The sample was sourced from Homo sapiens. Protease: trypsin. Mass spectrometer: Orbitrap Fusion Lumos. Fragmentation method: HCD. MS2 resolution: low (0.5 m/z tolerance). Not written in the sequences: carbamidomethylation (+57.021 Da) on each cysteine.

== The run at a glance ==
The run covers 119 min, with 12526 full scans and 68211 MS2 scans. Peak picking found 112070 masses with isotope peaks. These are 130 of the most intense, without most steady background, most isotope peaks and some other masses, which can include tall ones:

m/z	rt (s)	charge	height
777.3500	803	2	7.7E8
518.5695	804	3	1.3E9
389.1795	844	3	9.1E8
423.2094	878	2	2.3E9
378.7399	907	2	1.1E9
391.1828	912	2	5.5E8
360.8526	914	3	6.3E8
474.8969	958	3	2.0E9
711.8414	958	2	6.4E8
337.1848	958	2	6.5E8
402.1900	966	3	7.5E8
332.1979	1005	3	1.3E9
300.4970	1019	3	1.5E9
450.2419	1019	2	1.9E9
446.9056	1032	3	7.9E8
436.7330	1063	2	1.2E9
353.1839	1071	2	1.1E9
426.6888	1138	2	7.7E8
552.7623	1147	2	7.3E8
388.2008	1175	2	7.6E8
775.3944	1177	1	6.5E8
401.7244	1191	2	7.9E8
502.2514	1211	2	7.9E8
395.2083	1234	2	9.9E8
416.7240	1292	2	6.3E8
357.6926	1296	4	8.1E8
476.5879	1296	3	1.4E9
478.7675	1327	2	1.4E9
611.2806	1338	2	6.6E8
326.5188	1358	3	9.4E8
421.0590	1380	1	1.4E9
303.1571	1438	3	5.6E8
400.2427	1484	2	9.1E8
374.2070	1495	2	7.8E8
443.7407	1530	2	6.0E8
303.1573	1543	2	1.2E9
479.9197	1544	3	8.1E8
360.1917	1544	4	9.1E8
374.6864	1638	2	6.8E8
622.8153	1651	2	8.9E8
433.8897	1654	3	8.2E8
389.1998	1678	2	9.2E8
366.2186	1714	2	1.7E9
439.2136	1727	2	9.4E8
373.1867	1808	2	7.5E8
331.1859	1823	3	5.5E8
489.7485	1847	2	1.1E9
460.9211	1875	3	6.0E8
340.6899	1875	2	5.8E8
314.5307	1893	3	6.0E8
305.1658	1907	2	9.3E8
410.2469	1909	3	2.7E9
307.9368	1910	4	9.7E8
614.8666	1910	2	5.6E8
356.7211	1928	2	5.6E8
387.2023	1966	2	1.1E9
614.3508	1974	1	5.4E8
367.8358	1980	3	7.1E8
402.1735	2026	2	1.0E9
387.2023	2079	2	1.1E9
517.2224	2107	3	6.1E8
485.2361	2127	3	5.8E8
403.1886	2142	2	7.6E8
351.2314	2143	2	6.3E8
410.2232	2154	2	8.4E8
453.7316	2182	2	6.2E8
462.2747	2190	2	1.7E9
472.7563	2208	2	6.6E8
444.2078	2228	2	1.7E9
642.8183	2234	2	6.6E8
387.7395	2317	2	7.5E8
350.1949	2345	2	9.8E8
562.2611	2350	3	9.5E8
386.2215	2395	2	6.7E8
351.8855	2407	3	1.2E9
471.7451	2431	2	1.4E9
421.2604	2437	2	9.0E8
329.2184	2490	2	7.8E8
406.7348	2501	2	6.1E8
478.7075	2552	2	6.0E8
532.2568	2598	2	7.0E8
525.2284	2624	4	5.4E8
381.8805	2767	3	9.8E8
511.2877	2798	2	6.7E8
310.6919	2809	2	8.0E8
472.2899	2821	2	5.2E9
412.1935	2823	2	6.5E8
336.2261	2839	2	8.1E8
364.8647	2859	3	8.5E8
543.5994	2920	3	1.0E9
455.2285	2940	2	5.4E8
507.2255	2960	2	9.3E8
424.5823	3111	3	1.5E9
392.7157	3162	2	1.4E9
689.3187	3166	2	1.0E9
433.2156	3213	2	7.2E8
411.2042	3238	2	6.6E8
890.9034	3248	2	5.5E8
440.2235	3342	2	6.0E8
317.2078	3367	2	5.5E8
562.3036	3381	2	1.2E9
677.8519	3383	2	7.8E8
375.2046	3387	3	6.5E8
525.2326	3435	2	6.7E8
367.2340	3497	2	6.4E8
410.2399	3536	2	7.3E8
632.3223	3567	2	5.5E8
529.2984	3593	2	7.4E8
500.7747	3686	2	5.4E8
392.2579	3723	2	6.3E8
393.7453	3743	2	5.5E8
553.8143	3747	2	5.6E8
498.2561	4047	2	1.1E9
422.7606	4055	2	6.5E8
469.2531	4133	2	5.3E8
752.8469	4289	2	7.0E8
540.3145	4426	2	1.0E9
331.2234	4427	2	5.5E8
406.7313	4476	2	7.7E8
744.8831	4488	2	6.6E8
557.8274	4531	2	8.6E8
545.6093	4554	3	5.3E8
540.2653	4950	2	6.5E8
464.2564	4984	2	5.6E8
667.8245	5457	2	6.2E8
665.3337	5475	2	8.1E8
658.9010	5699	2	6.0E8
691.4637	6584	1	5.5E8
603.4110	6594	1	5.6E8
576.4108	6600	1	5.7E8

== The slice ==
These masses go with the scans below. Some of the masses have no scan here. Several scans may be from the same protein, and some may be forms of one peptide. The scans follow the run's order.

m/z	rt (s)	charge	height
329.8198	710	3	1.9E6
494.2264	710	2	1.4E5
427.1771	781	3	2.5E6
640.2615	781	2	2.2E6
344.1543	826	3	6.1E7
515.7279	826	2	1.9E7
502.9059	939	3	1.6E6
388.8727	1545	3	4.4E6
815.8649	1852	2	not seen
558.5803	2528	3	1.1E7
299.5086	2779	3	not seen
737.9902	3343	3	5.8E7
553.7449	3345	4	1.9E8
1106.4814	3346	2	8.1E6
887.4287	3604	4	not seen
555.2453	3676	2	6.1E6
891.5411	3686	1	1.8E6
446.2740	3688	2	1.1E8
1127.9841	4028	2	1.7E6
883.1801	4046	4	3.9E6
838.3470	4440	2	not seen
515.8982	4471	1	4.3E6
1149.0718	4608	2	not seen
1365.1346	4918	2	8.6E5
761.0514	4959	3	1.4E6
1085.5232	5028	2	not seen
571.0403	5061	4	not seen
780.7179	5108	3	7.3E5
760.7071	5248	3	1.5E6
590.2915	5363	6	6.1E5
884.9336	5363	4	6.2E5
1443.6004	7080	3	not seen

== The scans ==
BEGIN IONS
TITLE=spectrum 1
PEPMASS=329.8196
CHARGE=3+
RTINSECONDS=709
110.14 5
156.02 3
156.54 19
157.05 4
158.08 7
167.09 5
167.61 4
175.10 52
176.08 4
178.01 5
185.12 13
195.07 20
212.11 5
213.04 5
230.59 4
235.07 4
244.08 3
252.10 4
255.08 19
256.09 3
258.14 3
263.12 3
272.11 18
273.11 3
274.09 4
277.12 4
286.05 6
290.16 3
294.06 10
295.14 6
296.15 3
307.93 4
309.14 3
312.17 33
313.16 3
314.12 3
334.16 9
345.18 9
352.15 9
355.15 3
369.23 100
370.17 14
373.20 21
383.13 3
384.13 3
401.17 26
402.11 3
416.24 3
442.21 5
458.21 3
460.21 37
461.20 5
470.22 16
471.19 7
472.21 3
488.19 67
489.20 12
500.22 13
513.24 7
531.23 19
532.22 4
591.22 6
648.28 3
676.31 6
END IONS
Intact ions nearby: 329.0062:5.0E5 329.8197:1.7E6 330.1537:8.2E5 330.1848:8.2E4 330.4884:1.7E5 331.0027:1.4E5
Matched peaks: y1 +R (175.10), y2 +H (312.17), y2(2+) (156.54), y3 +G (369.23), y3(2+) (185.12), y4 +M (500.22), b2 +DR (272.11), b3 +E (401.17), b4 +S (488.19), b6 +MG (676.31), y1-NH3 (158.08), y3-NH3 (352.15), b2-NH3 (255.08), b3-H2O (383.13), b3-NH3 (384.13), b4-H2O (470.22), a2 (244.08), a3 (373.20), y5(2+) or y2-H2O (294.06), Imm-H (110.14), y3 iso1 (370.17), b3 iso1 (402.11), b4 iso1 (489.20)
Rank 1: DRESMGHR (very strong)
From: Heterogeneous nuclear ribonucleoprotein F (HNRNPF, P52597)

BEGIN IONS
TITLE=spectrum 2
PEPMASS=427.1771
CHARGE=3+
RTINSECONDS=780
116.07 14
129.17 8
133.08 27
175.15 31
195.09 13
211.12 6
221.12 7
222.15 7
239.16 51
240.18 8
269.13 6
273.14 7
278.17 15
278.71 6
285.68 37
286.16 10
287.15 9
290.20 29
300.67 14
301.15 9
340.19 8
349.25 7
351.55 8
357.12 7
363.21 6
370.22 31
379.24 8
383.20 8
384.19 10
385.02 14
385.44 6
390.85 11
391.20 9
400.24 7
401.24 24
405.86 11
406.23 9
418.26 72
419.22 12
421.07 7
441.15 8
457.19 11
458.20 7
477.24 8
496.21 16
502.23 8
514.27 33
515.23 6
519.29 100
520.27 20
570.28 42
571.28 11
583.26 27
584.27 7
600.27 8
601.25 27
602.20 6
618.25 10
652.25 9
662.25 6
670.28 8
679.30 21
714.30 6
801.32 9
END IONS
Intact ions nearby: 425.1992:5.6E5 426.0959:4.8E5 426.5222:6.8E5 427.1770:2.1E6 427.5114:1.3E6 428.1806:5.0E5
Matched peaks: y1 +R (175.15), y2 +D (290.20), y3 +Q (418.26), y4 +T (519.29), y5 +C (679.30), y5(2+) (340.19), b2 +TH (239.16), b3 +M (370.22), b4 +S (457.19), b5 +G (514.27), b6 +S (601.25), b6(2+) (301.15), y2-NH3 (273.14), y3-H2O (400.24), y3-NH3 (401.24), y4-NH3 (502.23), b2-H2O (221.12), b6-H2O (583.26), a2 (211.12), y3 iso1 (419.22), b5 iso1 (515.23), y4 iso1 (520.27), b6-H2O iso1 (584.27), b6 iso1 (602.20)
Rank 1: THMSGSCTQDR (very strong)
From: Zinc finger CCHC domain-containing protein 3 (ZCCHC3, Q9NUD5)

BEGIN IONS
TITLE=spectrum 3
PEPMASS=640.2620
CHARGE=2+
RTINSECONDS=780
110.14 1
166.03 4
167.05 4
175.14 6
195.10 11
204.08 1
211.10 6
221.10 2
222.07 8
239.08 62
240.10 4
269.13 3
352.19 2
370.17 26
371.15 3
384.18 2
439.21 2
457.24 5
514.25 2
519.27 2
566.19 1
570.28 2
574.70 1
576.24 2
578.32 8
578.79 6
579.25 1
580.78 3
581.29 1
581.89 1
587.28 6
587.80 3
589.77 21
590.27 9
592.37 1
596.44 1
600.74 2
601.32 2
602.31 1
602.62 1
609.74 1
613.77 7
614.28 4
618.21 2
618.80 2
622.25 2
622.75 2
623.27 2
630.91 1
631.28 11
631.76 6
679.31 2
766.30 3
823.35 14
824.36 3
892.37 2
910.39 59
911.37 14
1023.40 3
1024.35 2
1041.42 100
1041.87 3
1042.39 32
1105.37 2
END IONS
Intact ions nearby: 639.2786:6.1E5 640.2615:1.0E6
Same neutral mass as scan 2, in a different charge state and at about the same time. Shared peaks include scan 2's b2, b3, b4, b5, y1, y4 and y5.
Matched peaks: y1 +R (175.14), y4 +TQD (519.27), y5 +C (679.31), y6 +S (766.30), y7 +G (823.35), y8 +S (910.39), y9 +M (1041.42), y10(2+) +H (589.77), b2 +TH (239.08), b3 +M (370.17), b4 +S (457.24), b5 +G (514.25), b10 (1105.37), y9-H2O (1023.40), y10-H2O(2+) (580.78), b2-NH3 (222.07), b3-H2O (352.19), b4-H2O (439.21), a2 (211.10), p-H2O(2+) (631.28), b3 iso1 (371.15), y7 iso1 (824.36), y8 iso1 (911.37)
Rank 1: THMSGSCTQDR (very strong)
From: Zinc finger CCHC domain-containing protein 3 (ZCCHC3, Q9NUD5)

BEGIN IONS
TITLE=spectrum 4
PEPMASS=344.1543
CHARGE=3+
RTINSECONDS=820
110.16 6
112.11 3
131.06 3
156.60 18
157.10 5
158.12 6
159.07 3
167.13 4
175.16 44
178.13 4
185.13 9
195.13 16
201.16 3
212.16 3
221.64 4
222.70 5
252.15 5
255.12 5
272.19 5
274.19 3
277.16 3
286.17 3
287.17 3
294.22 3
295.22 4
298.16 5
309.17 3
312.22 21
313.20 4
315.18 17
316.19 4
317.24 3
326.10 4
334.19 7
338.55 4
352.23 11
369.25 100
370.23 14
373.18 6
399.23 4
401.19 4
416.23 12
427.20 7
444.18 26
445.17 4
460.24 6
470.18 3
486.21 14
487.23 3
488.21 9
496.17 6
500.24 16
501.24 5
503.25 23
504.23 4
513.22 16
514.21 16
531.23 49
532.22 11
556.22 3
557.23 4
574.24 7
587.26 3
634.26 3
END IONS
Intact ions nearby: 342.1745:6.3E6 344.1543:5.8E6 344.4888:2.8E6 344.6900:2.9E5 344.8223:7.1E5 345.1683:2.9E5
Compared with scan 1, this peptide measures about 43.00 Da heavier. Shared peaks include scan 1's y1, y2, y2(2+), y3, y3(2+) and y4. Moved by the same mass: scan 1's b2 to 315.18, b3 to 444.18, b4 to 531.23.
Matched peaks: y1 +R (175.16), y2 +H (312.22), y2(2+) (156.60), y3 +G (369.25), y3(2+) (185.13), y4 +M (500.24), y5 +S (587.26), b2 +[+43.0058]-DR (315.18), b3 +E (444.18), b4 +S (531.23), y2-NH3 (295.22), y3-NH3 (352.23), b2-NH3 (298.16), b3-NH3 (427.20), b4-H2O (513.22), a1 (131.06), a2 (287.17), a3 (416.23), Imm-H (110.16), y3 iso1 (370.23), b3 iso1 (445.17), y4 iso1 (501.24), b4 iso1 (532.22)
Rank 1: [+43.0058]-DRESMGHR (strong)
From: Heterogeneous nuclear ribonucleoprotein F (HNRNPF, P52597)

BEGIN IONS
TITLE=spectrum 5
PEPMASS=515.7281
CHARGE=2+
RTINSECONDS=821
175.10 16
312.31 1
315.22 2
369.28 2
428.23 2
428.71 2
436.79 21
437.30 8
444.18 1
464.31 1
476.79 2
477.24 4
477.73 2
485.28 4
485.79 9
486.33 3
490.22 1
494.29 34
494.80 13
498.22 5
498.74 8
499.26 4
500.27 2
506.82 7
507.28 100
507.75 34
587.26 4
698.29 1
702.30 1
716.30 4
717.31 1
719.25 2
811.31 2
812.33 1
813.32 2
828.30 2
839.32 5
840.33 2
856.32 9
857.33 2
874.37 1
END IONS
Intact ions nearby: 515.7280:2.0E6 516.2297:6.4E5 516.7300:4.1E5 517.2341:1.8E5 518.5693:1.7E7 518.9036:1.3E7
The same neutral mass as scan 4, in a different charge state and at about the same time. Shared peaks include scan 4's b2, y1, y3 and y5.
Matched peaks: y1 +R (175.10), y3 +GH (369.28), y5 +SM (587.26), y6 +E (716.30), y7(2+) +R (436.79), b2 +[+43.0058]-DR (315.22), b6 (719.25), b7 +H (856.32), b7-NH3 (839.32), p-H2O(2+) (506.82), y6 iso1 (717.31), b7-NH3 iso1 (840.33), b7 iso1 (857.33)
Rank 1: [+43.0058]-DRESMGHR (strong)
From: Heterogeneous nuclear ribonucleoprotein F (HNRNPF, P52597)

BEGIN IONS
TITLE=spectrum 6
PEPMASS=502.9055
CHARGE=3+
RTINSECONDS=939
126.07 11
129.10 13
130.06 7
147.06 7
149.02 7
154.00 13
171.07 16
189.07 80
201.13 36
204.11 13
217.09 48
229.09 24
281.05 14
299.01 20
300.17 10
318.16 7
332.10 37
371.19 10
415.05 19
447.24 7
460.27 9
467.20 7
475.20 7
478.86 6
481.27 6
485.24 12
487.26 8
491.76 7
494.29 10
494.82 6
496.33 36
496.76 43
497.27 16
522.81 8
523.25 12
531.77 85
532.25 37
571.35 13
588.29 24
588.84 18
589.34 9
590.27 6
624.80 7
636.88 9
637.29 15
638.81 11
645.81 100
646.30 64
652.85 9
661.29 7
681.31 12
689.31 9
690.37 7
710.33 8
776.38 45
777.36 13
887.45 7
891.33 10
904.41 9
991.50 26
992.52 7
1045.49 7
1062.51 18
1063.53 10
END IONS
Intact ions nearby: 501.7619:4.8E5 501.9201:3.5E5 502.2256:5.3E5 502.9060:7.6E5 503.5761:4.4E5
Matched peaks: y1 +K (147.06), y2 +G (204.11), y3 +N (318.16), y4 +E (447.24), y6 +NK (689.31), y7 +S (776.38), y8 +Q (904.41), y9 +S (991.50), y9(2+) (496.33), y10 +A (1062.51), y10(2+) (531.77), y11(2+) +I (588.29), y12(2+) +D (645.81), y13(2+) +E (710.33), b2 +SE (217.09), b3 +D (332.10), y1-H2O (129.10), y8-NH3 (887.45), y9-H2O(2+) (487.26), y10-NH3 (1045.49), y12-H2O(2+) (636.88), a2 (189.07), y7 iso1 (777.36), y9 iso1 (992.52), y10 iso1 (1063.53)
Rank 1: SEDIASQSNKENGK (very strong)
From: Zinc finger CCCH domain-containing protein 7A (ZC3H7A, Q8IWR0)

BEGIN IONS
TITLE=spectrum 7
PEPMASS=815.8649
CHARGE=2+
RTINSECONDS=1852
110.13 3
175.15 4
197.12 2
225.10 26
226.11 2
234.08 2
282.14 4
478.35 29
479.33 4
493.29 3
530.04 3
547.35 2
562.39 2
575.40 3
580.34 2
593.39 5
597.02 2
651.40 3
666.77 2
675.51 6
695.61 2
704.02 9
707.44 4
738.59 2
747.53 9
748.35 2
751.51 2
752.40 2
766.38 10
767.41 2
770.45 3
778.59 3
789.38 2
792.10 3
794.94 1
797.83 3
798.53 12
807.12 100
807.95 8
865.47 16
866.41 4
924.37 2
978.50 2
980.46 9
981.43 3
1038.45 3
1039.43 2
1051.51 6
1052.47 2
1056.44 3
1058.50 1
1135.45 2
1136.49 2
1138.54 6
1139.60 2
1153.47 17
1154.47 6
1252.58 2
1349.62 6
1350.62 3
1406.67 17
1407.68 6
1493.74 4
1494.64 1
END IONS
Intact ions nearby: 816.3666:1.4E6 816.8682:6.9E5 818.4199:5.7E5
Matched peaks: y1 +R (175.15), y4 +GFV (478.35), y5 +D (593.39), y6 +N (707.44), y7 +A (778.59), y8 +S (865.47), y9 +D (980.46), y10 +A (1051.51), y11 +S (1138.54), y13 +PN (1349.62), y13(2+) (675.51), y14 +G (1406.67), y14(2+) (704.02), y15 +S (1493.74), y15(2+) (747.53), b2 +HS (225.10), b3 +G (282.14), b5 +PN (493.29), b7 +SA (651.40), b8 +D (766.38), b10 +SA (924.37), b11 +N (1038.45), b12 +D (1153.47), y5-H2O (575.40), b6-H2O (562.39), b12-H2O (1135.45), a2 (197.12), p-H2O(2+) (807.12), y4 iso1 (479.33), b8 iso1 (767.41), y8 iso1 (866.41), y9 iso1 (981.43), b11 iso1 (1039.43), y10 iso1 (1052.47), y11 iso1 (1139.60), b12 iso1 (1154.47), y13 iso1 (1350.62), y14 iso1 (1407.68), y15 iso1 (1494.64)
Rank 1: HSGPNSADSANDGFVR (very strong)
From: Heterogeneous nuclear ribonucleoprotein F (HNRNPF, P52597)

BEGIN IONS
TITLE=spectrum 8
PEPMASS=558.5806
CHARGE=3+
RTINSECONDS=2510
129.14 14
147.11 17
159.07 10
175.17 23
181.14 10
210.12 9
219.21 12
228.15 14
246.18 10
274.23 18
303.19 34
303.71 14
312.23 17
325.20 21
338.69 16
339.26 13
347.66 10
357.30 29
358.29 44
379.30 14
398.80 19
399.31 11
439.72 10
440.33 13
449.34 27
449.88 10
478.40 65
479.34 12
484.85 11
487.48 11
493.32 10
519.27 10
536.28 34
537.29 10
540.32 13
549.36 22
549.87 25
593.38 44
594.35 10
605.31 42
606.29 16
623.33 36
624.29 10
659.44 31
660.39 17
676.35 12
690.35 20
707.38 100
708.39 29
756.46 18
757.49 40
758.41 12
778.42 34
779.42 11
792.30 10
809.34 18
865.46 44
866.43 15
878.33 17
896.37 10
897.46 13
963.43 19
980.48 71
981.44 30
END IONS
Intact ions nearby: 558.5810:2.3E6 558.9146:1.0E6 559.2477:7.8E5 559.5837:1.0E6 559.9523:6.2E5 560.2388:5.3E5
Compared with scan 7, the neutral mass is about 43.00 Da heavier. The peaks in common include scan 7's y1, y4, y5, y6, y7, y8 and y9. Shifted by that mass: that scan's b3 to 325.20, b5 to 536.28, b8 to 809.34.
Matched peaks: y1 +R (175.17), y2 +V (274.23), y4 +GF (478.40), y5 +D (593.38), y6 +N (707.38), y7 +A (778.42), y8 +S (865.46), y9 +D (980.48), b1 +[+43.0058]-H (181.14), b3 +SG (325.20), b5 +PN (536.28), b6 +S (623.33), b6(2+) (312.23), b7(2+) +A (347.66), b8 +D (809.34), b9 +S (896.37), y6-NH3 (690.35), y9-NH3 (963.43), b5-NH3 (519.27), b6-H2O (605.31), b7-H2O (676.35), b9-H2O(2+) (439.72), y4 iso1 (479.34), b5 iso1 (537.29), y5 iso1 (594.35), b6 iso1 (624.29), y6 iso1 (708.39), y7 iso1 (779.42), y8 iso1 (866.43), y9 iso1 (981.44)
Rank 1: [+43.0058]-HSGPNSADSANDGFVR (moderate)
From: Heterogeneous nuclear ribonucleoprotein F (HNRNPF, P52597), if the peptide is right

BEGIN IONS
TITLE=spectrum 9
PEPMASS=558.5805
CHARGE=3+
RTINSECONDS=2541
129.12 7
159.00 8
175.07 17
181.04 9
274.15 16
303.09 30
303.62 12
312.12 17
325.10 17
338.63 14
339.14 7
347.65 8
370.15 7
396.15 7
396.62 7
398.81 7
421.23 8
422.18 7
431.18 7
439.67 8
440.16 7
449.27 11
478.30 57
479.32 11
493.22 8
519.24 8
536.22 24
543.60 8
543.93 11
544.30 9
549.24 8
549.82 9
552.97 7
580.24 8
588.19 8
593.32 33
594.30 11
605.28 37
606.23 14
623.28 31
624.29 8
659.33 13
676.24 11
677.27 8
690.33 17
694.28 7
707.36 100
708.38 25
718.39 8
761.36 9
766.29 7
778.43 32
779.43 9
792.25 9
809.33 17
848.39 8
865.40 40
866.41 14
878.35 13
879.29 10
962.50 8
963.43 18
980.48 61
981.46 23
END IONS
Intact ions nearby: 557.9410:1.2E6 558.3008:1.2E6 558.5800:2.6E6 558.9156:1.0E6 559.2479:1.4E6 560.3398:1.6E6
Compared with scan 7, this peptide measures about 43.00 Da heavier. Shared peaks include that scan's y1, y4, y5, y6, y7, y8 and y9. Shifted by that mass: scan 7's b3 to 325.10, b5 to 536.22, b7 to 694.28, b8 to 809.33.
Matched peaks: y1 +R (175.07), y2 +V (274.15), y3 +F (421.23), y4 +G (478.30), y5 +D (593.32), y6 +N (707.36), y7 +A (778.43), y8 +S (865.40), y9 +D (980.48), b1 +[+43.0058]-H (181.04), b3 +SG (325.10), b5 +PN (536.22), b6 +S (623.28), b6(2+) (312.12), b7 +A (694.28), b7(2+) (347.65), b8 +D (809.33), y6-NH3 (690.33), y7-NH3 (761.36), y8-NH3 (848.39), y9-H2O (962.50), y9-NH3 (963.43), b5-NH3 (519.24), b6-H2O (605.28), b7-H2O (676.24), b8-H2O(2+) (396.15), b9-H2O (878.35), b9-H2O(2+) (439.67), y4 iso1 (479.32), y5 iso1 (594.30), b6 iso1 (624.29), y6 iso1 (708.38), y7 iso1 (779.43), y8 iso1 (866.41), y9 iso1 (981.46)
Rank 1: [+43.0058]-HSGPNSADSANDGFVR (moderate)
From: Heterogeneous nuclear ribonucleoprotein F (HNRNPF, P52597), if the peptide is right

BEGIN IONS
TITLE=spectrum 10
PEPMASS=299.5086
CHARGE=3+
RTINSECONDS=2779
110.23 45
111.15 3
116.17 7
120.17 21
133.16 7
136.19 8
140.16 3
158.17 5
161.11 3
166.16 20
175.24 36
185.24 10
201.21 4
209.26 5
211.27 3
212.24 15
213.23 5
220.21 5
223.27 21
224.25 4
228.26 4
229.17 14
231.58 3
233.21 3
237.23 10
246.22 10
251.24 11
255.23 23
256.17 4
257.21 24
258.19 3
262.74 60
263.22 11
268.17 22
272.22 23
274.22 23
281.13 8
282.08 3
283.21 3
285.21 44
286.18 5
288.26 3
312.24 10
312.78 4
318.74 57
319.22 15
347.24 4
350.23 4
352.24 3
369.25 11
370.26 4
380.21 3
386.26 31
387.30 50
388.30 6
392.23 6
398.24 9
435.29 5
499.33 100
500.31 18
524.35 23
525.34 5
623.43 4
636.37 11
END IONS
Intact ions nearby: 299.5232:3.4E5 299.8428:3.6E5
Matched peaks: y1 +R (175.24), y2 +P (272.22), y3 +N (386.26), y4 +I (499.33), y5 +H (636.37), y5(2+) (318.74), y6(2+) +F (392.23), b3 +IFH (398.24), y1-NH3 (158.17), y2-NH3 (255.23), y3-NH3 (369.25), b3-H2O (380.21), a2 (233.21), Imm-H (110.23), Imm-F (120.17), y4 iso1 (500.31)
Rank 1: IFHINPR (strong) or CLVHIVR (very weak)
More than one sequence is compatible with the scan.

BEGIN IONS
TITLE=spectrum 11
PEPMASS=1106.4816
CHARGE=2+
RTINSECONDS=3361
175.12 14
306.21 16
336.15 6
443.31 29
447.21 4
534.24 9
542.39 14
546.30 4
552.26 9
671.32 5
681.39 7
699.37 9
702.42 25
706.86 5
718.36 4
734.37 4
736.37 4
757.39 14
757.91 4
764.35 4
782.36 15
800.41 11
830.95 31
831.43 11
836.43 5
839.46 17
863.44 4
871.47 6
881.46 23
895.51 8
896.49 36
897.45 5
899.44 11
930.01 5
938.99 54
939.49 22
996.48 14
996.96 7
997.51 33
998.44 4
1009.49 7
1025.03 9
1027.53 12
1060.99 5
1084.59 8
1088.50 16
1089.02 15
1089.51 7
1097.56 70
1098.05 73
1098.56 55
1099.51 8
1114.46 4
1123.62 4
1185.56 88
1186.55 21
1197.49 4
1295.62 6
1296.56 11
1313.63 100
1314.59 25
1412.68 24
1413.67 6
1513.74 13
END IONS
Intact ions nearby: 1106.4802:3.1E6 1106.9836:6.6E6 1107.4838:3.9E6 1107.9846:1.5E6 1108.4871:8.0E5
Matched peaks: y1 +R (175.12), y2 +M (306.21), y3 +H (443.31), y4 +V (542.39), y5 +C (702.42), y6 +H (839.46), y7 +G (896.49), y8 +T (997.51), y9 +T (1098.56), y10 +S (1185.56), y11 +Q (1313.63), y12 +V (1412.68), y12(2+) (706.86), y13 +T (1513.74), y13(2+) (757.39), y14(2+) +F (830.95), y15(2+) +E (895.51), y16(2+) +S (938.99), y17(2+) +D (996.48), y18(2+) +G (1025.03), b3 +YGD (336.15), b5 +SE (552.26), b6 +F (699.37), b7 +T (800.41), b8 +V (899.44), b9 +Q (1027.53), b10 +S (1114.46), y11-H2O (1295.62), y11-NH3 (1296.56), y16-H2O(2+) (930.01), b5-H2O (534.24), b6-H2O (681.39), b7-H2O (782.36), b8-H2O (881.46), b9-H2O (1009.49), b11-H2O (1197.49), a6 (671.32), a8 (871.47), p-H2O(2+) (1097.56), y7 iso1 (897.45), y8 iso1 (998.44), y9 iso1 (1099.51), y10 iso1 (1186.55), y11 iso1 (1314.59), y12 iso1 (1413.67)
Rank 1: YGDSEFTVQSTTGHCVHMR (very strong)
From: Heterogeneous nuclear ribonucleoprotein F (HNRNPF, P52597)

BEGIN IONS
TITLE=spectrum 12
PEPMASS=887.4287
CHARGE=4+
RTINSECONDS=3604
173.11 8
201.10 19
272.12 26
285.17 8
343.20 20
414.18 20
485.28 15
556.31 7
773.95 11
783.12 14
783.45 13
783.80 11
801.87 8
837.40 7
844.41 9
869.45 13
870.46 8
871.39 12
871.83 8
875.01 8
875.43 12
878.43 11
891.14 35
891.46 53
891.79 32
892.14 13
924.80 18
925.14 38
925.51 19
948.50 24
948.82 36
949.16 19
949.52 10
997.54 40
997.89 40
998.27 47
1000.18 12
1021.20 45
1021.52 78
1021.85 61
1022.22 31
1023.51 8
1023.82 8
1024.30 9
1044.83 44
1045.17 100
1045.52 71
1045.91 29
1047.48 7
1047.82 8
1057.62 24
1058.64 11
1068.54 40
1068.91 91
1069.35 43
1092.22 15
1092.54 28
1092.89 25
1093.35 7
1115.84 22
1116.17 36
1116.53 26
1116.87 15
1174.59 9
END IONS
Matched peaks: y18(2+) (875.01), y24(3+) (783.12), y27(3+) +PAR (891.46), y28(3+) +T (925.14), y29(3+) +A (948.82), y30(3+) +M[+15.9949] (997.89), y31(3+) +A (1021.52), y32(3+) +A (1045.17), y33(3+) +A (1068.91), y34(3+) +A (1092.54), y35(3+) +A (1116.17), b2 +AE (201.10), b3 +A (272.12), b4 +A (343.20), b5 +A (414.18), b6 +A (485.28), b7 +A (556.31), b10 +M[+15.9949]AT (875.43), y21-H2O(2+) (1023.51), a2 (173.11)
Rank 1: AEAAAAAM[+15.9949]ATPARPGEAEDAAERPLQDEPAAAAGPGK with an M+1 precursor (moderate)
From: Zinc finger CCHC domain-containing protein 3 (ZCCHC3, Q9NUD5), if the peptide is right

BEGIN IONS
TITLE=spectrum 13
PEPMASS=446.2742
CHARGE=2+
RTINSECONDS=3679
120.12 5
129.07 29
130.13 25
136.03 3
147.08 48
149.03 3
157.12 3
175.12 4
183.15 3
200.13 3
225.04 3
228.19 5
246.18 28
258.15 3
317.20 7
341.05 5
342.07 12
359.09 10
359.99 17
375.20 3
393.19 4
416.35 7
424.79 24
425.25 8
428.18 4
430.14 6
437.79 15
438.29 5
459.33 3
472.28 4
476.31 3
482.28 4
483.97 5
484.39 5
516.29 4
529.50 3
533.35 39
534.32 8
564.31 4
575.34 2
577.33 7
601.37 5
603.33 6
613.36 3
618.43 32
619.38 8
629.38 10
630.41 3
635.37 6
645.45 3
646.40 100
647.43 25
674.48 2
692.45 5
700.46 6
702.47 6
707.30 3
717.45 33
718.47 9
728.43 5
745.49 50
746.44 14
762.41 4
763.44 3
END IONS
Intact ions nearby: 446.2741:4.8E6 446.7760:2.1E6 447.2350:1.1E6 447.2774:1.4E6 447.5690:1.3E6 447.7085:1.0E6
Matched peaks: y1 +K (147.08), y2 +V (246.18), y4 +GI (416.35), y6 +YI (692.45), b1 +[+43.0058]-R (200.13), b3 +YI (476.31), b4 +G (533.35), b5 +I (646.40), b6 +V (745.49), y1-H2O (129.07), y2-H2O (228.19), y6-H2O (674.48), b3-NH3 (459.33), b4-NH3 (516.29), b5-NH3 (629.38), b6-NH3 (728.43), a5 (618.43), Imm-Y (136.03), b4 iso1 (534.32), b5-NH3 iso1 (630.41), b5 iso1 (647.43), b6 iso1 (746.44)
Rank 1: [+43.0058]-RYIGIVK (strong)
From: Heterogeneous nuclear ribonucleoprotein F (HNRNPF, P52597)

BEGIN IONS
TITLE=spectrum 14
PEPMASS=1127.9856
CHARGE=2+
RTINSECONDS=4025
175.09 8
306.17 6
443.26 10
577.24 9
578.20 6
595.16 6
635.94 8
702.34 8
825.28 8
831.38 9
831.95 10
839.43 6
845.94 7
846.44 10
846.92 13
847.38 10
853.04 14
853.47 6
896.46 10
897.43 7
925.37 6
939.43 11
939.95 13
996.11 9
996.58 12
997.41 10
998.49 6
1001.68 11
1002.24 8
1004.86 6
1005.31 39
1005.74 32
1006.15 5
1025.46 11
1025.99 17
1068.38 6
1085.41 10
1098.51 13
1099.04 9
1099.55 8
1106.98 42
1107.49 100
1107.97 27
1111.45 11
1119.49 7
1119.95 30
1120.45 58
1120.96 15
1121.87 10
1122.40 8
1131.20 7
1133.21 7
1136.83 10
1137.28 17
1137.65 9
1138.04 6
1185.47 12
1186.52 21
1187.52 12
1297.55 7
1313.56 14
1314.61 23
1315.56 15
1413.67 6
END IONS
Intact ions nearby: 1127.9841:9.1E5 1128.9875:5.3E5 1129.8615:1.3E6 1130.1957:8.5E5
Matched peaks: y1 +R (175.09), y2 +M (306.17), y3 +H (443.26), y5 +CV (702.34), y6 +H (839.43), y7 +G (896.46), y9 +TT (1098.51), y10 +S (1185.47), y11 +Q (1313.56), y14(2+) +FTV (831.38), y17(2+) +DSE (996.58), b5 (595.16), b5-H2O (577.24), b7-H2O (825.28), b8-NH3 (925.37), p-NH3(2+) (1119.95), y7 iso1 (897.43)
Rank 1: [+43.0058]-YGDSEFTVQSTTGHCVHMR (very weak)
From: Heterogeneous nuclear ribonucleoprotein F (HNRNPF, P52597), if the peptide is right

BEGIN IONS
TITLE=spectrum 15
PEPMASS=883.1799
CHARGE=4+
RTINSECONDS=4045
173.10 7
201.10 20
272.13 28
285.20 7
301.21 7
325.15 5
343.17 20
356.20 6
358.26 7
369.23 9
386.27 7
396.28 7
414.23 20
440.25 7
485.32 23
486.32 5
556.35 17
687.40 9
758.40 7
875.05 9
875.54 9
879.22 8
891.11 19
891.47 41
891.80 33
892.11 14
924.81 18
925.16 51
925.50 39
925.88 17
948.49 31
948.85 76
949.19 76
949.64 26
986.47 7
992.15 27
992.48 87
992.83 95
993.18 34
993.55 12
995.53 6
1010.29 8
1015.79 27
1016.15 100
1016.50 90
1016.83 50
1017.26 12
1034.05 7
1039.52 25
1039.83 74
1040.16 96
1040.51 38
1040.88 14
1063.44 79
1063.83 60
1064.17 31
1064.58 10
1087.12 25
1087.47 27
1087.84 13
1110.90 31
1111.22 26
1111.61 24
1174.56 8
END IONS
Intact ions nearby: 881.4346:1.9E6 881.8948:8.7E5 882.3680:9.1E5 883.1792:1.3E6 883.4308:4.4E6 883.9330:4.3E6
Matched peaks: y3 +PGK (301.21), y4 +G (358.26), y12 (1111.61), y18(2+) (875.05), y28(3+) (925.16), y29(3+) +A (948.85), y30(3+) +M (992.48), y31(3+) +A (1016.15), y32(3+) +A (1039.83), y33(3+) +A (1063.44), y34(3+) +A (1087.12), y35(3+) +A (1110.90), b2 +AE (201.10), b3 +A (272.13), b4 +A (343.17), b5 +A (414.23), b6 +A (485.32), b7 +A (556.35), b8 +M (687.40), b9 +A (758.40), b19(2+) (891.80), b4-H2O (325.15), b5-H2O (396.28), a2 (173.10), a5 (386.27), b6 iso1 (486.32)
Rank 1: AEAAAAAMATPARPGEAEDAAERPLQDEPAAAAGPGK (strong)
From: Zinc finger CCHC domain-containing protein 3 (ZCCHC3, Q9NUD5)

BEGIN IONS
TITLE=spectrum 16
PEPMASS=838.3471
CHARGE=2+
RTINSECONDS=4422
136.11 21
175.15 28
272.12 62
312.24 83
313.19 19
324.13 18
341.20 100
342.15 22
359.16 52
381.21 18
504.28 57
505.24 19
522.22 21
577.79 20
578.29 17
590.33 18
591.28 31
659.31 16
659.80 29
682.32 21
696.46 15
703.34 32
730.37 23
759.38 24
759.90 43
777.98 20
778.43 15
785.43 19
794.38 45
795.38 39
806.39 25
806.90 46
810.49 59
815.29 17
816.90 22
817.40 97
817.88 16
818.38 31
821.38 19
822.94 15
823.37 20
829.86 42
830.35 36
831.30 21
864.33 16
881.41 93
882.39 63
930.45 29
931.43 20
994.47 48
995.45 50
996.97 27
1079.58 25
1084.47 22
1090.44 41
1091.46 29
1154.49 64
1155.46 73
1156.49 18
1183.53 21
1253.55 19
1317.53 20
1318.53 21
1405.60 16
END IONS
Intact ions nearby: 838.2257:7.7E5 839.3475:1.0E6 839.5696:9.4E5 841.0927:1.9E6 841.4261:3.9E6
Matched peaks: y1 +R (175.15), y2 +H (312.24), y4 +YD (590.33), y6 +GM[+15.9949] (794.38), y7 +S (881.41), y8 +L (994.47), y9 +C (1154.49), y9(2+) (577.79), y10 +Y (1317.53), y10(2+) (659.31), y12(2+) +LS (759.38), b2 +[+43.0058]-DL (272.12), b3 +S (359.16), b4 +Y (522.22), b5 +C (682.32), b3-H2O (341.20), b4-H2O (504.28), y7-NH3 or b7-H2O (864.33), Imm-Y (136.11), b4-H2O iso1 (505.24)
Rank 1: [+43.0058]-DLSYCLSGM[+15.9949]YDHR (strong)
From: Heterogeneous nuclear ribonucleoprotein F (HNRNPF, P52597)

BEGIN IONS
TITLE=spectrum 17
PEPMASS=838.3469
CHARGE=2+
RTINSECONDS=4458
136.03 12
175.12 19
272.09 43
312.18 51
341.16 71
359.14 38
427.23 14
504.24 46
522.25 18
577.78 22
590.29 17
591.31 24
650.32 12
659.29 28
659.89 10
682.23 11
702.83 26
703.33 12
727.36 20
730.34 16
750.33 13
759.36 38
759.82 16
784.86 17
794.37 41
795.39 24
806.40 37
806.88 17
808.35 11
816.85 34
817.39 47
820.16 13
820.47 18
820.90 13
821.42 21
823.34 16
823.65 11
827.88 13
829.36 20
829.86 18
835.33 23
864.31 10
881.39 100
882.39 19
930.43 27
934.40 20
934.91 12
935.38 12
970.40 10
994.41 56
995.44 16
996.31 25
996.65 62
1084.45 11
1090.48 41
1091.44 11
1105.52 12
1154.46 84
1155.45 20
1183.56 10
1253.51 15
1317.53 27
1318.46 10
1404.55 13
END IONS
The same precursor as scan 16. Shared peaks include that scan's y6, y7, y8, y9, y9(2+), y10, y10(2+) and y12(2+).
Matched peaks: y1 +R (175.12), y2 +H (312.18), y3 +D (427.23), y4 +Y (590.29), y6 +GM[+15.9949] (794.37), y7 +S (881.39), y8 +L (994.41), y9 +C (1154.46), y9(2+) (577.78), y10 +Y (1317.53), y10(2+) (659.29), y11 +S (1404.55), y11(2+) (702.83), y12(2+) +L (759.36), b2 +[+43.0058]-DL (272.09), b3 +S (359.14), b4 +Y (522.25), b5 +C (682.23), b7 +LS (882.39), b3-H2O (341.16), b4-H2O (504.24), b7-H2O or y7-NH3 (864.31), p-H2O(2+) (829.36), Imm-Y (136.03), y8 iso1 (995.44), y9 iso1 (1155.45), y10 iso1 (1318.46)
Rank 1: [+43.0058]-DLSYCLSGM[+15.9949]YDHR (strong)
From: Heterogeneous nuclear ribonucleoprotein F (HNRNPF, P52597)

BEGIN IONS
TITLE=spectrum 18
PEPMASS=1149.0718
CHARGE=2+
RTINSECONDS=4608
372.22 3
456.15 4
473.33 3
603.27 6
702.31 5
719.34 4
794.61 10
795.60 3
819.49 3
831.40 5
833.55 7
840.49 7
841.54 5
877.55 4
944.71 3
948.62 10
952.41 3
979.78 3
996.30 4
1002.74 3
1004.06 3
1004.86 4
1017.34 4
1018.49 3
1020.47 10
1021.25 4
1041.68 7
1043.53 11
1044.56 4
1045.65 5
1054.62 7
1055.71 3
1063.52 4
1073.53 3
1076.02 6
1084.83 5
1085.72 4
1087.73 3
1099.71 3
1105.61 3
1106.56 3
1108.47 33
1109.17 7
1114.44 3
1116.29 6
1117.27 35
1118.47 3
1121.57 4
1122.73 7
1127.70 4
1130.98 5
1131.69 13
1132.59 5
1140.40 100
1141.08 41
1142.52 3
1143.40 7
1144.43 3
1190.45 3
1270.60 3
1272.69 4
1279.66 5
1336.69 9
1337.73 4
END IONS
Matched peaks: y7 (833.55), y8 +D (948.62), y9 +D (1063.52), y11 +SE (1279.66), y12 +G (1336.69), b5 (473.33), b7 +FV (719.34), b11 (1105.61), y9-H2O (1045.65), b5-NH3 (456.15), b6-NH3 (603.27), b7-NH3 (702.31), b8-NH3 (831.40), p-H2O(2+) (1140.40), y12 iso1 (1337.73)
Rank 1: QSGEAFVELGSEDDVKM[+15.9949]ALKK (very strong)
From: Heterogeneous nuclear ribonucleoprotein F (HNRNPF, P52597)

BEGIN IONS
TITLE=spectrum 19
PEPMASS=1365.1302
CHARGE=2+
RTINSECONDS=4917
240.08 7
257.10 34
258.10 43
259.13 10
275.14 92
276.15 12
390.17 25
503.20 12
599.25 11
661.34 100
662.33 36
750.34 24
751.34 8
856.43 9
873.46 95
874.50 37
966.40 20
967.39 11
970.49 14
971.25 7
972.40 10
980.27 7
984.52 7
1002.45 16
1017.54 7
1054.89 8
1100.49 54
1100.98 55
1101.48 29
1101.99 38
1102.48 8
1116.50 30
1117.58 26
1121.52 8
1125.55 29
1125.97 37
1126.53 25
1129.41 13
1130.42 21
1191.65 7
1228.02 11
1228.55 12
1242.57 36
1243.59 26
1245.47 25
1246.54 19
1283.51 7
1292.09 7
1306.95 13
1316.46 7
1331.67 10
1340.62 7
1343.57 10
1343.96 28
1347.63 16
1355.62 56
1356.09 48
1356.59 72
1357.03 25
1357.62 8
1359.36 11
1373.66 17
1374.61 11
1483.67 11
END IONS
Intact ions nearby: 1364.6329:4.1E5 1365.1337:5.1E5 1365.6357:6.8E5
Matched peaks: y2 +QK (275.14), y3 +D (390.17), y4 +L (503.20), y6 +GT (661.34), y8 +PD (873.46), y9 +E (1002.45), y10 +N (1116.50), y11 +E (1245.47), y12 +Q (1373.66), y19(2+) (1125.97), b6 (750.34), b8 +SE (966.40), b9 +Y (1129.41), b10 +L (1242.57), b12 +LQ (1483.67), y2-H2O (257.10), y2-NH3 (258.10), y8-NH3 (856.43), y9-H2O (984.52), y11-NH3 (1228.55), p-H2O(2+) (1356.09), y6 iso1 (662.33), b6 iso1 (751.34), y8 iso1 (874.50), b8 iso1 (967.39), y10 iso1 (1117.58), b10 iso1 (1243.59), y11 iso1 (1246.54), y12 iso1 (1374.61)
Rank 1: SYIDRDSEYLLQENEPDGTLDQK with an M+1 precursor (weak) or SYIDRDSEYLLQEN[+0.9840]EPDGTLDQK (very weak)
From: ATP-dependent DNA/RNA helicase DHX36 (DHX36, Q9H2U1)

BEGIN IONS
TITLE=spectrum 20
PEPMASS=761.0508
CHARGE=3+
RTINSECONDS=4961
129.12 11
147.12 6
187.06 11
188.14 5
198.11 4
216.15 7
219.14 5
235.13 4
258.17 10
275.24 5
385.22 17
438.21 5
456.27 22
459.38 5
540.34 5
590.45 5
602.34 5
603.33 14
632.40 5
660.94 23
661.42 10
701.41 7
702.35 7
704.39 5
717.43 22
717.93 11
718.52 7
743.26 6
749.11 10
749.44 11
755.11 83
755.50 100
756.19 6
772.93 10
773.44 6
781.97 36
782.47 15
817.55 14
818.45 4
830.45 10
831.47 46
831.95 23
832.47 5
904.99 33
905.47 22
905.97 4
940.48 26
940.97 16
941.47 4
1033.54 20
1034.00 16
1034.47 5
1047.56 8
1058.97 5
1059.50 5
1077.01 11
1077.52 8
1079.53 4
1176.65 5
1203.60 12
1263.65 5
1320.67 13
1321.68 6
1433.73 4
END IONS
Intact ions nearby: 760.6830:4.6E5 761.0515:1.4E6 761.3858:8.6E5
Against scan 18, this peptide measures about 16.00 Da lighter. Shifted by that mass: scan 18's y7 to 817.55, y9 to 1047.56, y11 to 1263.65, y12 to 1320.67.
Matched peaks: y1 +K (147.12), y2 +K (275.24), y4 +AL (459.38), y5 +M (590.45), y7 +VK (817.55), y9 +DD (1047.56), y10 +E (1176.65), y11 +S (1263.65), y11(2+) (632.40), y12 +G (1320.67), y12(2+) (660.94), y13 +L (1433.73), y13(2+) (717.43), y14(2+) +E (781.97), y15(2+) +V (831.47), y16(2+) +F (904.99), y17(2+) +A (940.48), y19(2+) +GE (1033.54), y20(2+) +S (1077.01), b2 +QS (216.15), y1-H2O (129.12), y2-NH3 (258.17), y14-H2O(2+) (772.93), b2-H2O (198.11), b4-NH3 (385.22), b5-NH3 (456.27), b6-H2O (602.34), b6-NH3 (603.33), b8-H2O (830.45), b20-H2O(2+) (1058.97), p-H2O(3+) (755.11), y7 iso1 (818.45), y12 iso1 (1321.68)
Rank 1: QSGEAFVELGSEDDVKMALKK (very strong)
From: Heterogeneous nuclear ribonucleoprotein F (HNRNPF, P52597)

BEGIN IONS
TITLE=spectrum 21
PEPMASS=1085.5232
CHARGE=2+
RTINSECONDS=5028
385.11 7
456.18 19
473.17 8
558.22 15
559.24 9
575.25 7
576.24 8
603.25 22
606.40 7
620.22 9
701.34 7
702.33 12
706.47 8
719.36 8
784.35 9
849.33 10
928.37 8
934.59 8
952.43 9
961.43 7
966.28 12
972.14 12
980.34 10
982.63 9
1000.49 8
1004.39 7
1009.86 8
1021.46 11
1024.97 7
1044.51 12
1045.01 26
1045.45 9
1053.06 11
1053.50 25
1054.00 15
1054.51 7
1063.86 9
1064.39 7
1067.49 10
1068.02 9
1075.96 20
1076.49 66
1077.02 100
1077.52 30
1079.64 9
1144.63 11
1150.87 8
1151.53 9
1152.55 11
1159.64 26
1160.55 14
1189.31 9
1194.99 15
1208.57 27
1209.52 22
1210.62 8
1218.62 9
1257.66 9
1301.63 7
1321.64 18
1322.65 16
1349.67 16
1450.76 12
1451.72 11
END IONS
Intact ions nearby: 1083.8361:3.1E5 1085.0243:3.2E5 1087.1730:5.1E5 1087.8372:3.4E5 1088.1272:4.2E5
Matched peaks: y5 (606.40), y9 (1064.39), y10 +S (1151.53), y10(2+) (576.24), y11 +G (1208.57), y12 +L (1321.64), y13 +E (1450.76), b5 (473.17), b6 +F (620.22), b7 +V (719.36), b9 +EL (961.43), b13 (1349.67), b4-NH3 (385.11), b5-NH3 (456.18), b6-NH3 (603.25), b7-H2O (701.34), b7-NH3 (702.33), b10-H2O (1000.49), p-H2O(2+) (1076.49), y11 iso1 (1209.52), y12 iso1 (1322.65), y13 iso1 (1451.72)
Rank 1: QSGEAFVELGSEDDVKM[+15.9949]ALK with an M+1 precursor (very strong)
From: Heterogeneous nuclear ribonucleoprotein F (HNRNPF, P52597)

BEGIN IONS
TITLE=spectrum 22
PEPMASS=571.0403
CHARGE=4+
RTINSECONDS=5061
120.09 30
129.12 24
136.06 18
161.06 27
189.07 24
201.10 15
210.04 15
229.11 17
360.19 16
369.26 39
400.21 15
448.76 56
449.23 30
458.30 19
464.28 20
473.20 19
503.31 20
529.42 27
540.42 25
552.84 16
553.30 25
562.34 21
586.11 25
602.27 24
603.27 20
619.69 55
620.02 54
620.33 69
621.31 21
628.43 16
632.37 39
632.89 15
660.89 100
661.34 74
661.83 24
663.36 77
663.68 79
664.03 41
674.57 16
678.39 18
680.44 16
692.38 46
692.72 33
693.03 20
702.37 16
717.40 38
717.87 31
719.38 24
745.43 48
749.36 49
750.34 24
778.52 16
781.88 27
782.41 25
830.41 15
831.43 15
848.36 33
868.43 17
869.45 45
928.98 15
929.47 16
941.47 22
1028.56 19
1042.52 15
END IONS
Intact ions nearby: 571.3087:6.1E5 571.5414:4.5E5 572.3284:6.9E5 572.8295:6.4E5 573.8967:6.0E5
The same neutral mass as scan 20, at another charge, but 2 min later. Shared peaks include that scan's y11(2+), y12(2+), y13(2+) and y14(2+).
Matched peaks: y11(2+) (632.37), y12(2+) +G (660.89), y13(2+) +L (717.40), y14(2+) +E (781.88), b5 (473.20), b6 +F (620.33), b7 +V (719.38), b8 +E (848.36), b11(2+) +LGS (553.30), y1-H2O (129.12), b6-H2O (602.27), b7-NH3 (702.37), b8-H2O (830.41), y15(2+) or b8-NH3 (831.43), Imm-F (120.09), b6 iso1 (621.31)
Rank 1: QSGEAFVELGSEDDVKMALKK (strong)
From: Heterogeneous nuclear ribonucleoprotein F (HNRNPF, P52597)

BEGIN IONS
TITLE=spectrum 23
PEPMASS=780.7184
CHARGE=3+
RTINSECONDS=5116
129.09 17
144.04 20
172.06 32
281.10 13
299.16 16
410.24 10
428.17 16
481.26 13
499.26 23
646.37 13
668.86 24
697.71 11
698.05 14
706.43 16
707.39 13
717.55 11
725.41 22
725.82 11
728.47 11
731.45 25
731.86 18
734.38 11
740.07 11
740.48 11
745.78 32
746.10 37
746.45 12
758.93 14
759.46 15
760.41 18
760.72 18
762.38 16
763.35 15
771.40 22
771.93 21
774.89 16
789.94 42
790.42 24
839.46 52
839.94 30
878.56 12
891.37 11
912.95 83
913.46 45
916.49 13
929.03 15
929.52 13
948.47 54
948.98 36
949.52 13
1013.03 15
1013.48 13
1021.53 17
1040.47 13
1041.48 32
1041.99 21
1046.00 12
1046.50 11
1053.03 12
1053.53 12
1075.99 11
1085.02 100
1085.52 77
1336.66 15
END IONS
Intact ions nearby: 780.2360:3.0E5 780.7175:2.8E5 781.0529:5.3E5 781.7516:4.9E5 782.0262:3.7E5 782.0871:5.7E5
Matched peaks: y6 (734.38), y12 (1336.66), y12(2+) (668.86), y13(2+) +L (725.41), y14(2+) +E (789.94), y15(2+) +V (839.46), y16(2+) +F (912.95), y17(2+) +A (948.98), y18(2+) +E (1013.03), y19(2+) +G (1041.48), y20(2+) +S (1085.02), b1 +[+43.0058]-Q (172.06), b7 (762.38), b8 +E (891.37), y1-H2O (129.09), y9-NH3 (1046.50), b3-NH3 (299.16), b4-NH3 (428.17), b5-NH3 (499.26), a1 (144.04), p-H2O(3+) (774.89)
Rank 1: [+43.0058]-QSGEAFVELGSEDDVKM[+15.9949]ALKK (weak)
From: Heterogeneous nuclear ribonucleoprotein F (HNRNPF, P52597), if the peptide is right

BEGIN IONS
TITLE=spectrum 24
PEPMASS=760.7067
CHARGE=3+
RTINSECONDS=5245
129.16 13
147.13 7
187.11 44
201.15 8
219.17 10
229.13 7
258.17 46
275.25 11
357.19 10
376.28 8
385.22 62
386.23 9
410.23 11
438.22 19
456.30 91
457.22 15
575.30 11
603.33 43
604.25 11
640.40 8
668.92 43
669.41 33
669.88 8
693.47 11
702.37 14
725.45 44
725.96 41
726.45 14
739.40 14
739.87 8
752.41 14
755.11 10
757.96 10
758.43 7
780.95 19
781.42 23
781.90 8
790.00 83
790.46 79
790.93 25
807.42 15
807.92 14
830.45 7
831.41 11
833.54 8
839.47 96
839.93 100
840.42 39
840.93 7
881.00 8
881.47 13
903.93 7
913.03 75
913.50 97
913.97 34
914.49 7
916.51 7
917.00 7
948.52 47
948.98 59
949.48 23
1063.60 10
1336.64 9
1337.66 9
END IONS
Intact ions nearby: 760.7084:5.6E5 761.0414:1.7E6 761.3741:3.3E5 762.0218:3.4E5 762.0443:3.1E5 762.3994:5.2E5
Relative to scan 18, the neutral mass is about 17.03 Da lighter. Recurring here: scan 18's y7, y9 and y12. Moved by the same mass: that scan's b5 to 456.30, b7 to 702.37.
Matched peaks: y1 +K (147.13), y2 +K (275.25), y7 (833.54), y9 +DD (1063.60), y11(2+) +SE (640.40), y12 +G (1336.64), y12(2+) (668.92), y13(2+) +L (725.45), y14(2+) +E (790.00), y15(2+) +V (839.93), y16(2+) +F (913.03), y17(2+) +A (948.98), b4 (385.22), b5 +A (456.30), b6 +F (603.33), b7 +V (702.37), b8 +E (831.41), y1-H2O (129.16), y14-H2O(2+) (780.95), y15-H2O(2+) (830.45), y16-H2O(2+) (903.93), b5-H2O (438.22), a4 (357.19), a6 (575.30), a9 (916.51), p-H2O(3+) (755.11), b4 iso1 (386.23), b5 iso1 (457.22), b6 iso1 (604.25), y12 iso1 (1337.66)
Rank 1: [-17.0265]-QSGEAFVELGSEDDVKM[+15.9949]ALKK (very strong)
From: Heterogeneous nuclear ribonucleoprotein F (HNRNPF, P52597)

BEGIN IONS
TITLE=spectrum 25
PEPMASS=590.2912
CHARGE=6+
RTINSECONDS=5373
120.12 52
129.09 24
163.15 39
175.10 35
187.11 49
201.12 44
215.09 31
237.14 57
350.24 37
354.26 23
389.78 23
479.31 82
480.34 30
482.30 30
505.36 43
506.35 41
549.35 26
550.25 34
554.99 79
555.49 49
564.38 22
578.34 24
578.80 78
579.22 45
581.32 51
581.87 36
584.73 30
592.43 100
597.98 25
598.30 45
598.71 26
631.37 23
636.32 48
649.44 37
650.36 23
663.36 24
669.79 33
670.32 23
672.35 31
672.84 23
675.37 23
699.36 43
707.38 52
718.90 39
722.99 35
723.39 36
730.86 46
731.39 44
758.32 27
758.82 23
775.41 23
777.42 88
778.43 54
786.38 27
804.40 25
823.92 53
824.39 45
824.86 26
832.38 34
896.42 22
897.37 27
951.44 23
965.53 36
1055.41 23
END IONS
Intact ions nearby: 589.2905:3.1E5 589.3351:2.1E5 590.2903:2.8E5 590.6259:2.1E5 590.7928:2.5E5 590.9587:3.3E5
Matched peaks: y1 +R (175.10), y4 +SKD (505.36), y5 +M (636.32), y6 +A (707.38), y6(2+) (354.26), y7 +A (778.43), y7(2+) (389.78), y13(2+) (722.99), y14(2+) +A (758.32), y16(2+) +EF (896.42), y16(3+) (598.30), b2 +VH (237.14), b3 +I (350.24), b4 +E (479.31), b5 +I (592.43), b6 +G (649.44), b16(2+) (823.92), b6-H2O (631.37), a5 (564.38), Imm-F (120.12), b4 iso1 (480.34)
Rank 1: VHIEIGPDGRVTGEADVEFATHEEAVAAMSKDR (very strong)
From: Heterogeneous nuclear ribonucleoprotein F (HNRNPF, P52597)

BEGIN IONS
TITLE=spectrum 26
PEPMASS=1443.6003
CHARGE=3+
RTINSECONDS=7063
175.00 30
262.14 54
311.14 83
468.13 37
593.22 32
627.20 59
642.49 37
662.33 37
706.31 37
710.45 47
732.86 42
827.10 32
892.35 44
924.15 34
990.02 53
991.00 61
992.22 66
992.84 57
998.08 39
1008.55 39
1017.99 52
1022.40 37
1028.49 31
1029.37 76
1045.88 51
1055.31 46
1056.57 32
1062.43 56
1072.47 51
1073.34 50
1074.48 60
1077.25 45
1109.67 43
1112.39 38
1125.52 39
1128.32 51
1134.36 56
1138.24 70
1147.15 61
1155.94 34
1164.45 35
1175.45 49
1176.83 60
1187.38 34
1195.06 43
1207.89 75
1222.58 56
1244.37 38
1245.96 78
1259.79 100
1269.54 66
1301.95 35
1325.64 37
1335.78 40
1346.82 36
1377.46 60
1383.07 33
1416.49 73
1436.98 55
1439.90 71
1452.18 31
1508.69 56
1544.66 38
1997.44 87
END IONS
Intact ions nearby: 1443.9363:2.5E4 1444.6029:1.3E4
Matched peaks: -
Rank 1: unidentified

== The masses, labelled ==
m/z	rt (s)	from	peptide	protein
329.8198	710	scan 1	DRESMGHR	HNRNPF
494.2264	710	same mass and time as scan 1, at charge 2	DRESMGHR	HNRNPF
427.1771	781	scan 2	THMSGSCTQDR	ZCCHC3
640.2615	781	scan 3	THMSGSCTQDR	ZCCHC3
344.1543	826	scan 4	[+43.0058]-DRESMGHR	HNRNPF
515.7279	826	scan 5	[+43.0058]-DRESMGHR	HNRNPF
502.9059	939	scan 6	SEDIASQSNKENGK	ZC3H7A
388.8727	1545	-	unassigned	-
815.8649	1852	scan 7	HSGPNSADSANDGFVR	HNRNPF
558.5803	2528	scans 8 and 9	[+43.0058]-HSGPNSADSANDGFVR (uncertain)	HNRNPF, if the peptide is right
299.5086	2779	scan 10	IFHINPR	-
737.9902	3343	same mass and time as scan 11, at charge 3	YGDSEFTVQSTTGHCVHMR	HNRNPF
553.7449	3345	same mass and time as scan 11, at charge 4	YGDSEFTVQSTTGHCVHMR	HNRNPF
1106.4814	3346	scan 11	YGDSEFTVQSTTGHCVHMR	HNRNPF
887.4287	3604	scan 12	AEAAAAAM[+15.9949]ATPARPGEAEDAAERPLQDEPAAAAGPGK with an M+1 precursor (uncertain)	ZCCHC3, if the peptide is right
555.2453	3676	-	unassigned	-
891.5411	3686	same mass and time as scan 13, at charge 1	[+43.0058]-RYIGIVK	HNRNPF
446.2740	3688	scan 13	[+43.0058]-RYIGIVK	HNRNPF
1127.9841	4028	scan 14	[+43.0058]-YGDSEFTVQSTTGHCVHMR (only a guess)	HNRNPF, if the peptide is right
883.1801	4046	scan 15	AEAAAAAMATPARPGEAEDAAERPLQDEPAAAAGPGK	ZCCHC3
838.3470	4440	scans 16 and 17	[+43.0058]-DLSYCLSGM[+15.9949]YDHR	HNRNPF
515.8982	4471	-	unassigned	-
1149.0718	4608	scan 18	QSGEAFVELGSEDDVKM[+15.9949]ALKK	HNRNPF
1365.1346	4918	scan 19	SYIDRDSEYLLQENEPDGTLDQK with an M+1 precursor (modification uncertain)	DHX36
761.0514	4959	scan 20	QSGEAFVELGSEDDVKMALKK	HNRNPF
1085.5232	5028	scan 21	QSGEAFVELGSEDDVKM[+15.9949]ALK with an M+1 precursor	HNRNPF
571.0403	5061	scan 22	QSGEAFVELGSEDDVKMALKK	HNRNPF
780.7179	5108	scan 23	[+43.0058]-QSGEAFVELGSEDDVKM[+15.9949]ALKK (uncertain)	HNRNPF, if the peptide is right
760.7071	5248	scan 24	[-17.0265]-QSGEAFVELGSEDDVKM[+15.9949]ALKK	HNRNPF
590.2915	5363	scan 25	VHIEIGPDGRVTGEADVEFATHEEAVAAMSKDR	HNRNPF
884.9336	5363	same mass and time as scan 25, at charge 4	VHIEIGPDGRVTGEADVEFATHEEAVAAMSKDR	HNRNPF
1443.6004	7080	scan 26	unassigned	-

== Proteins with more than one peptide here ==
- Scans 1, 4, 5, 7, 11, 13, 16, 17, 18, 20, 21, 22, 24 and 25: 8 peptides of Heterogeneous nuclear ribonucleoprotein F (HNRNPF, P52597). These scans cover residues 53-81, 99-114, 218-224, 263-294 and 317-349 of its 415 residues. Scans 8, 9, 14 and 23 may belong here too.
- Scans 2, 3 and 15: 2 peptides of Zinc finger CCHC domain-containing protein 3 (ZCCHC3, Q9NUD5). These scans cover residues 126-162 and 342-352 of its 403 residues. Scan 12 may belong here too.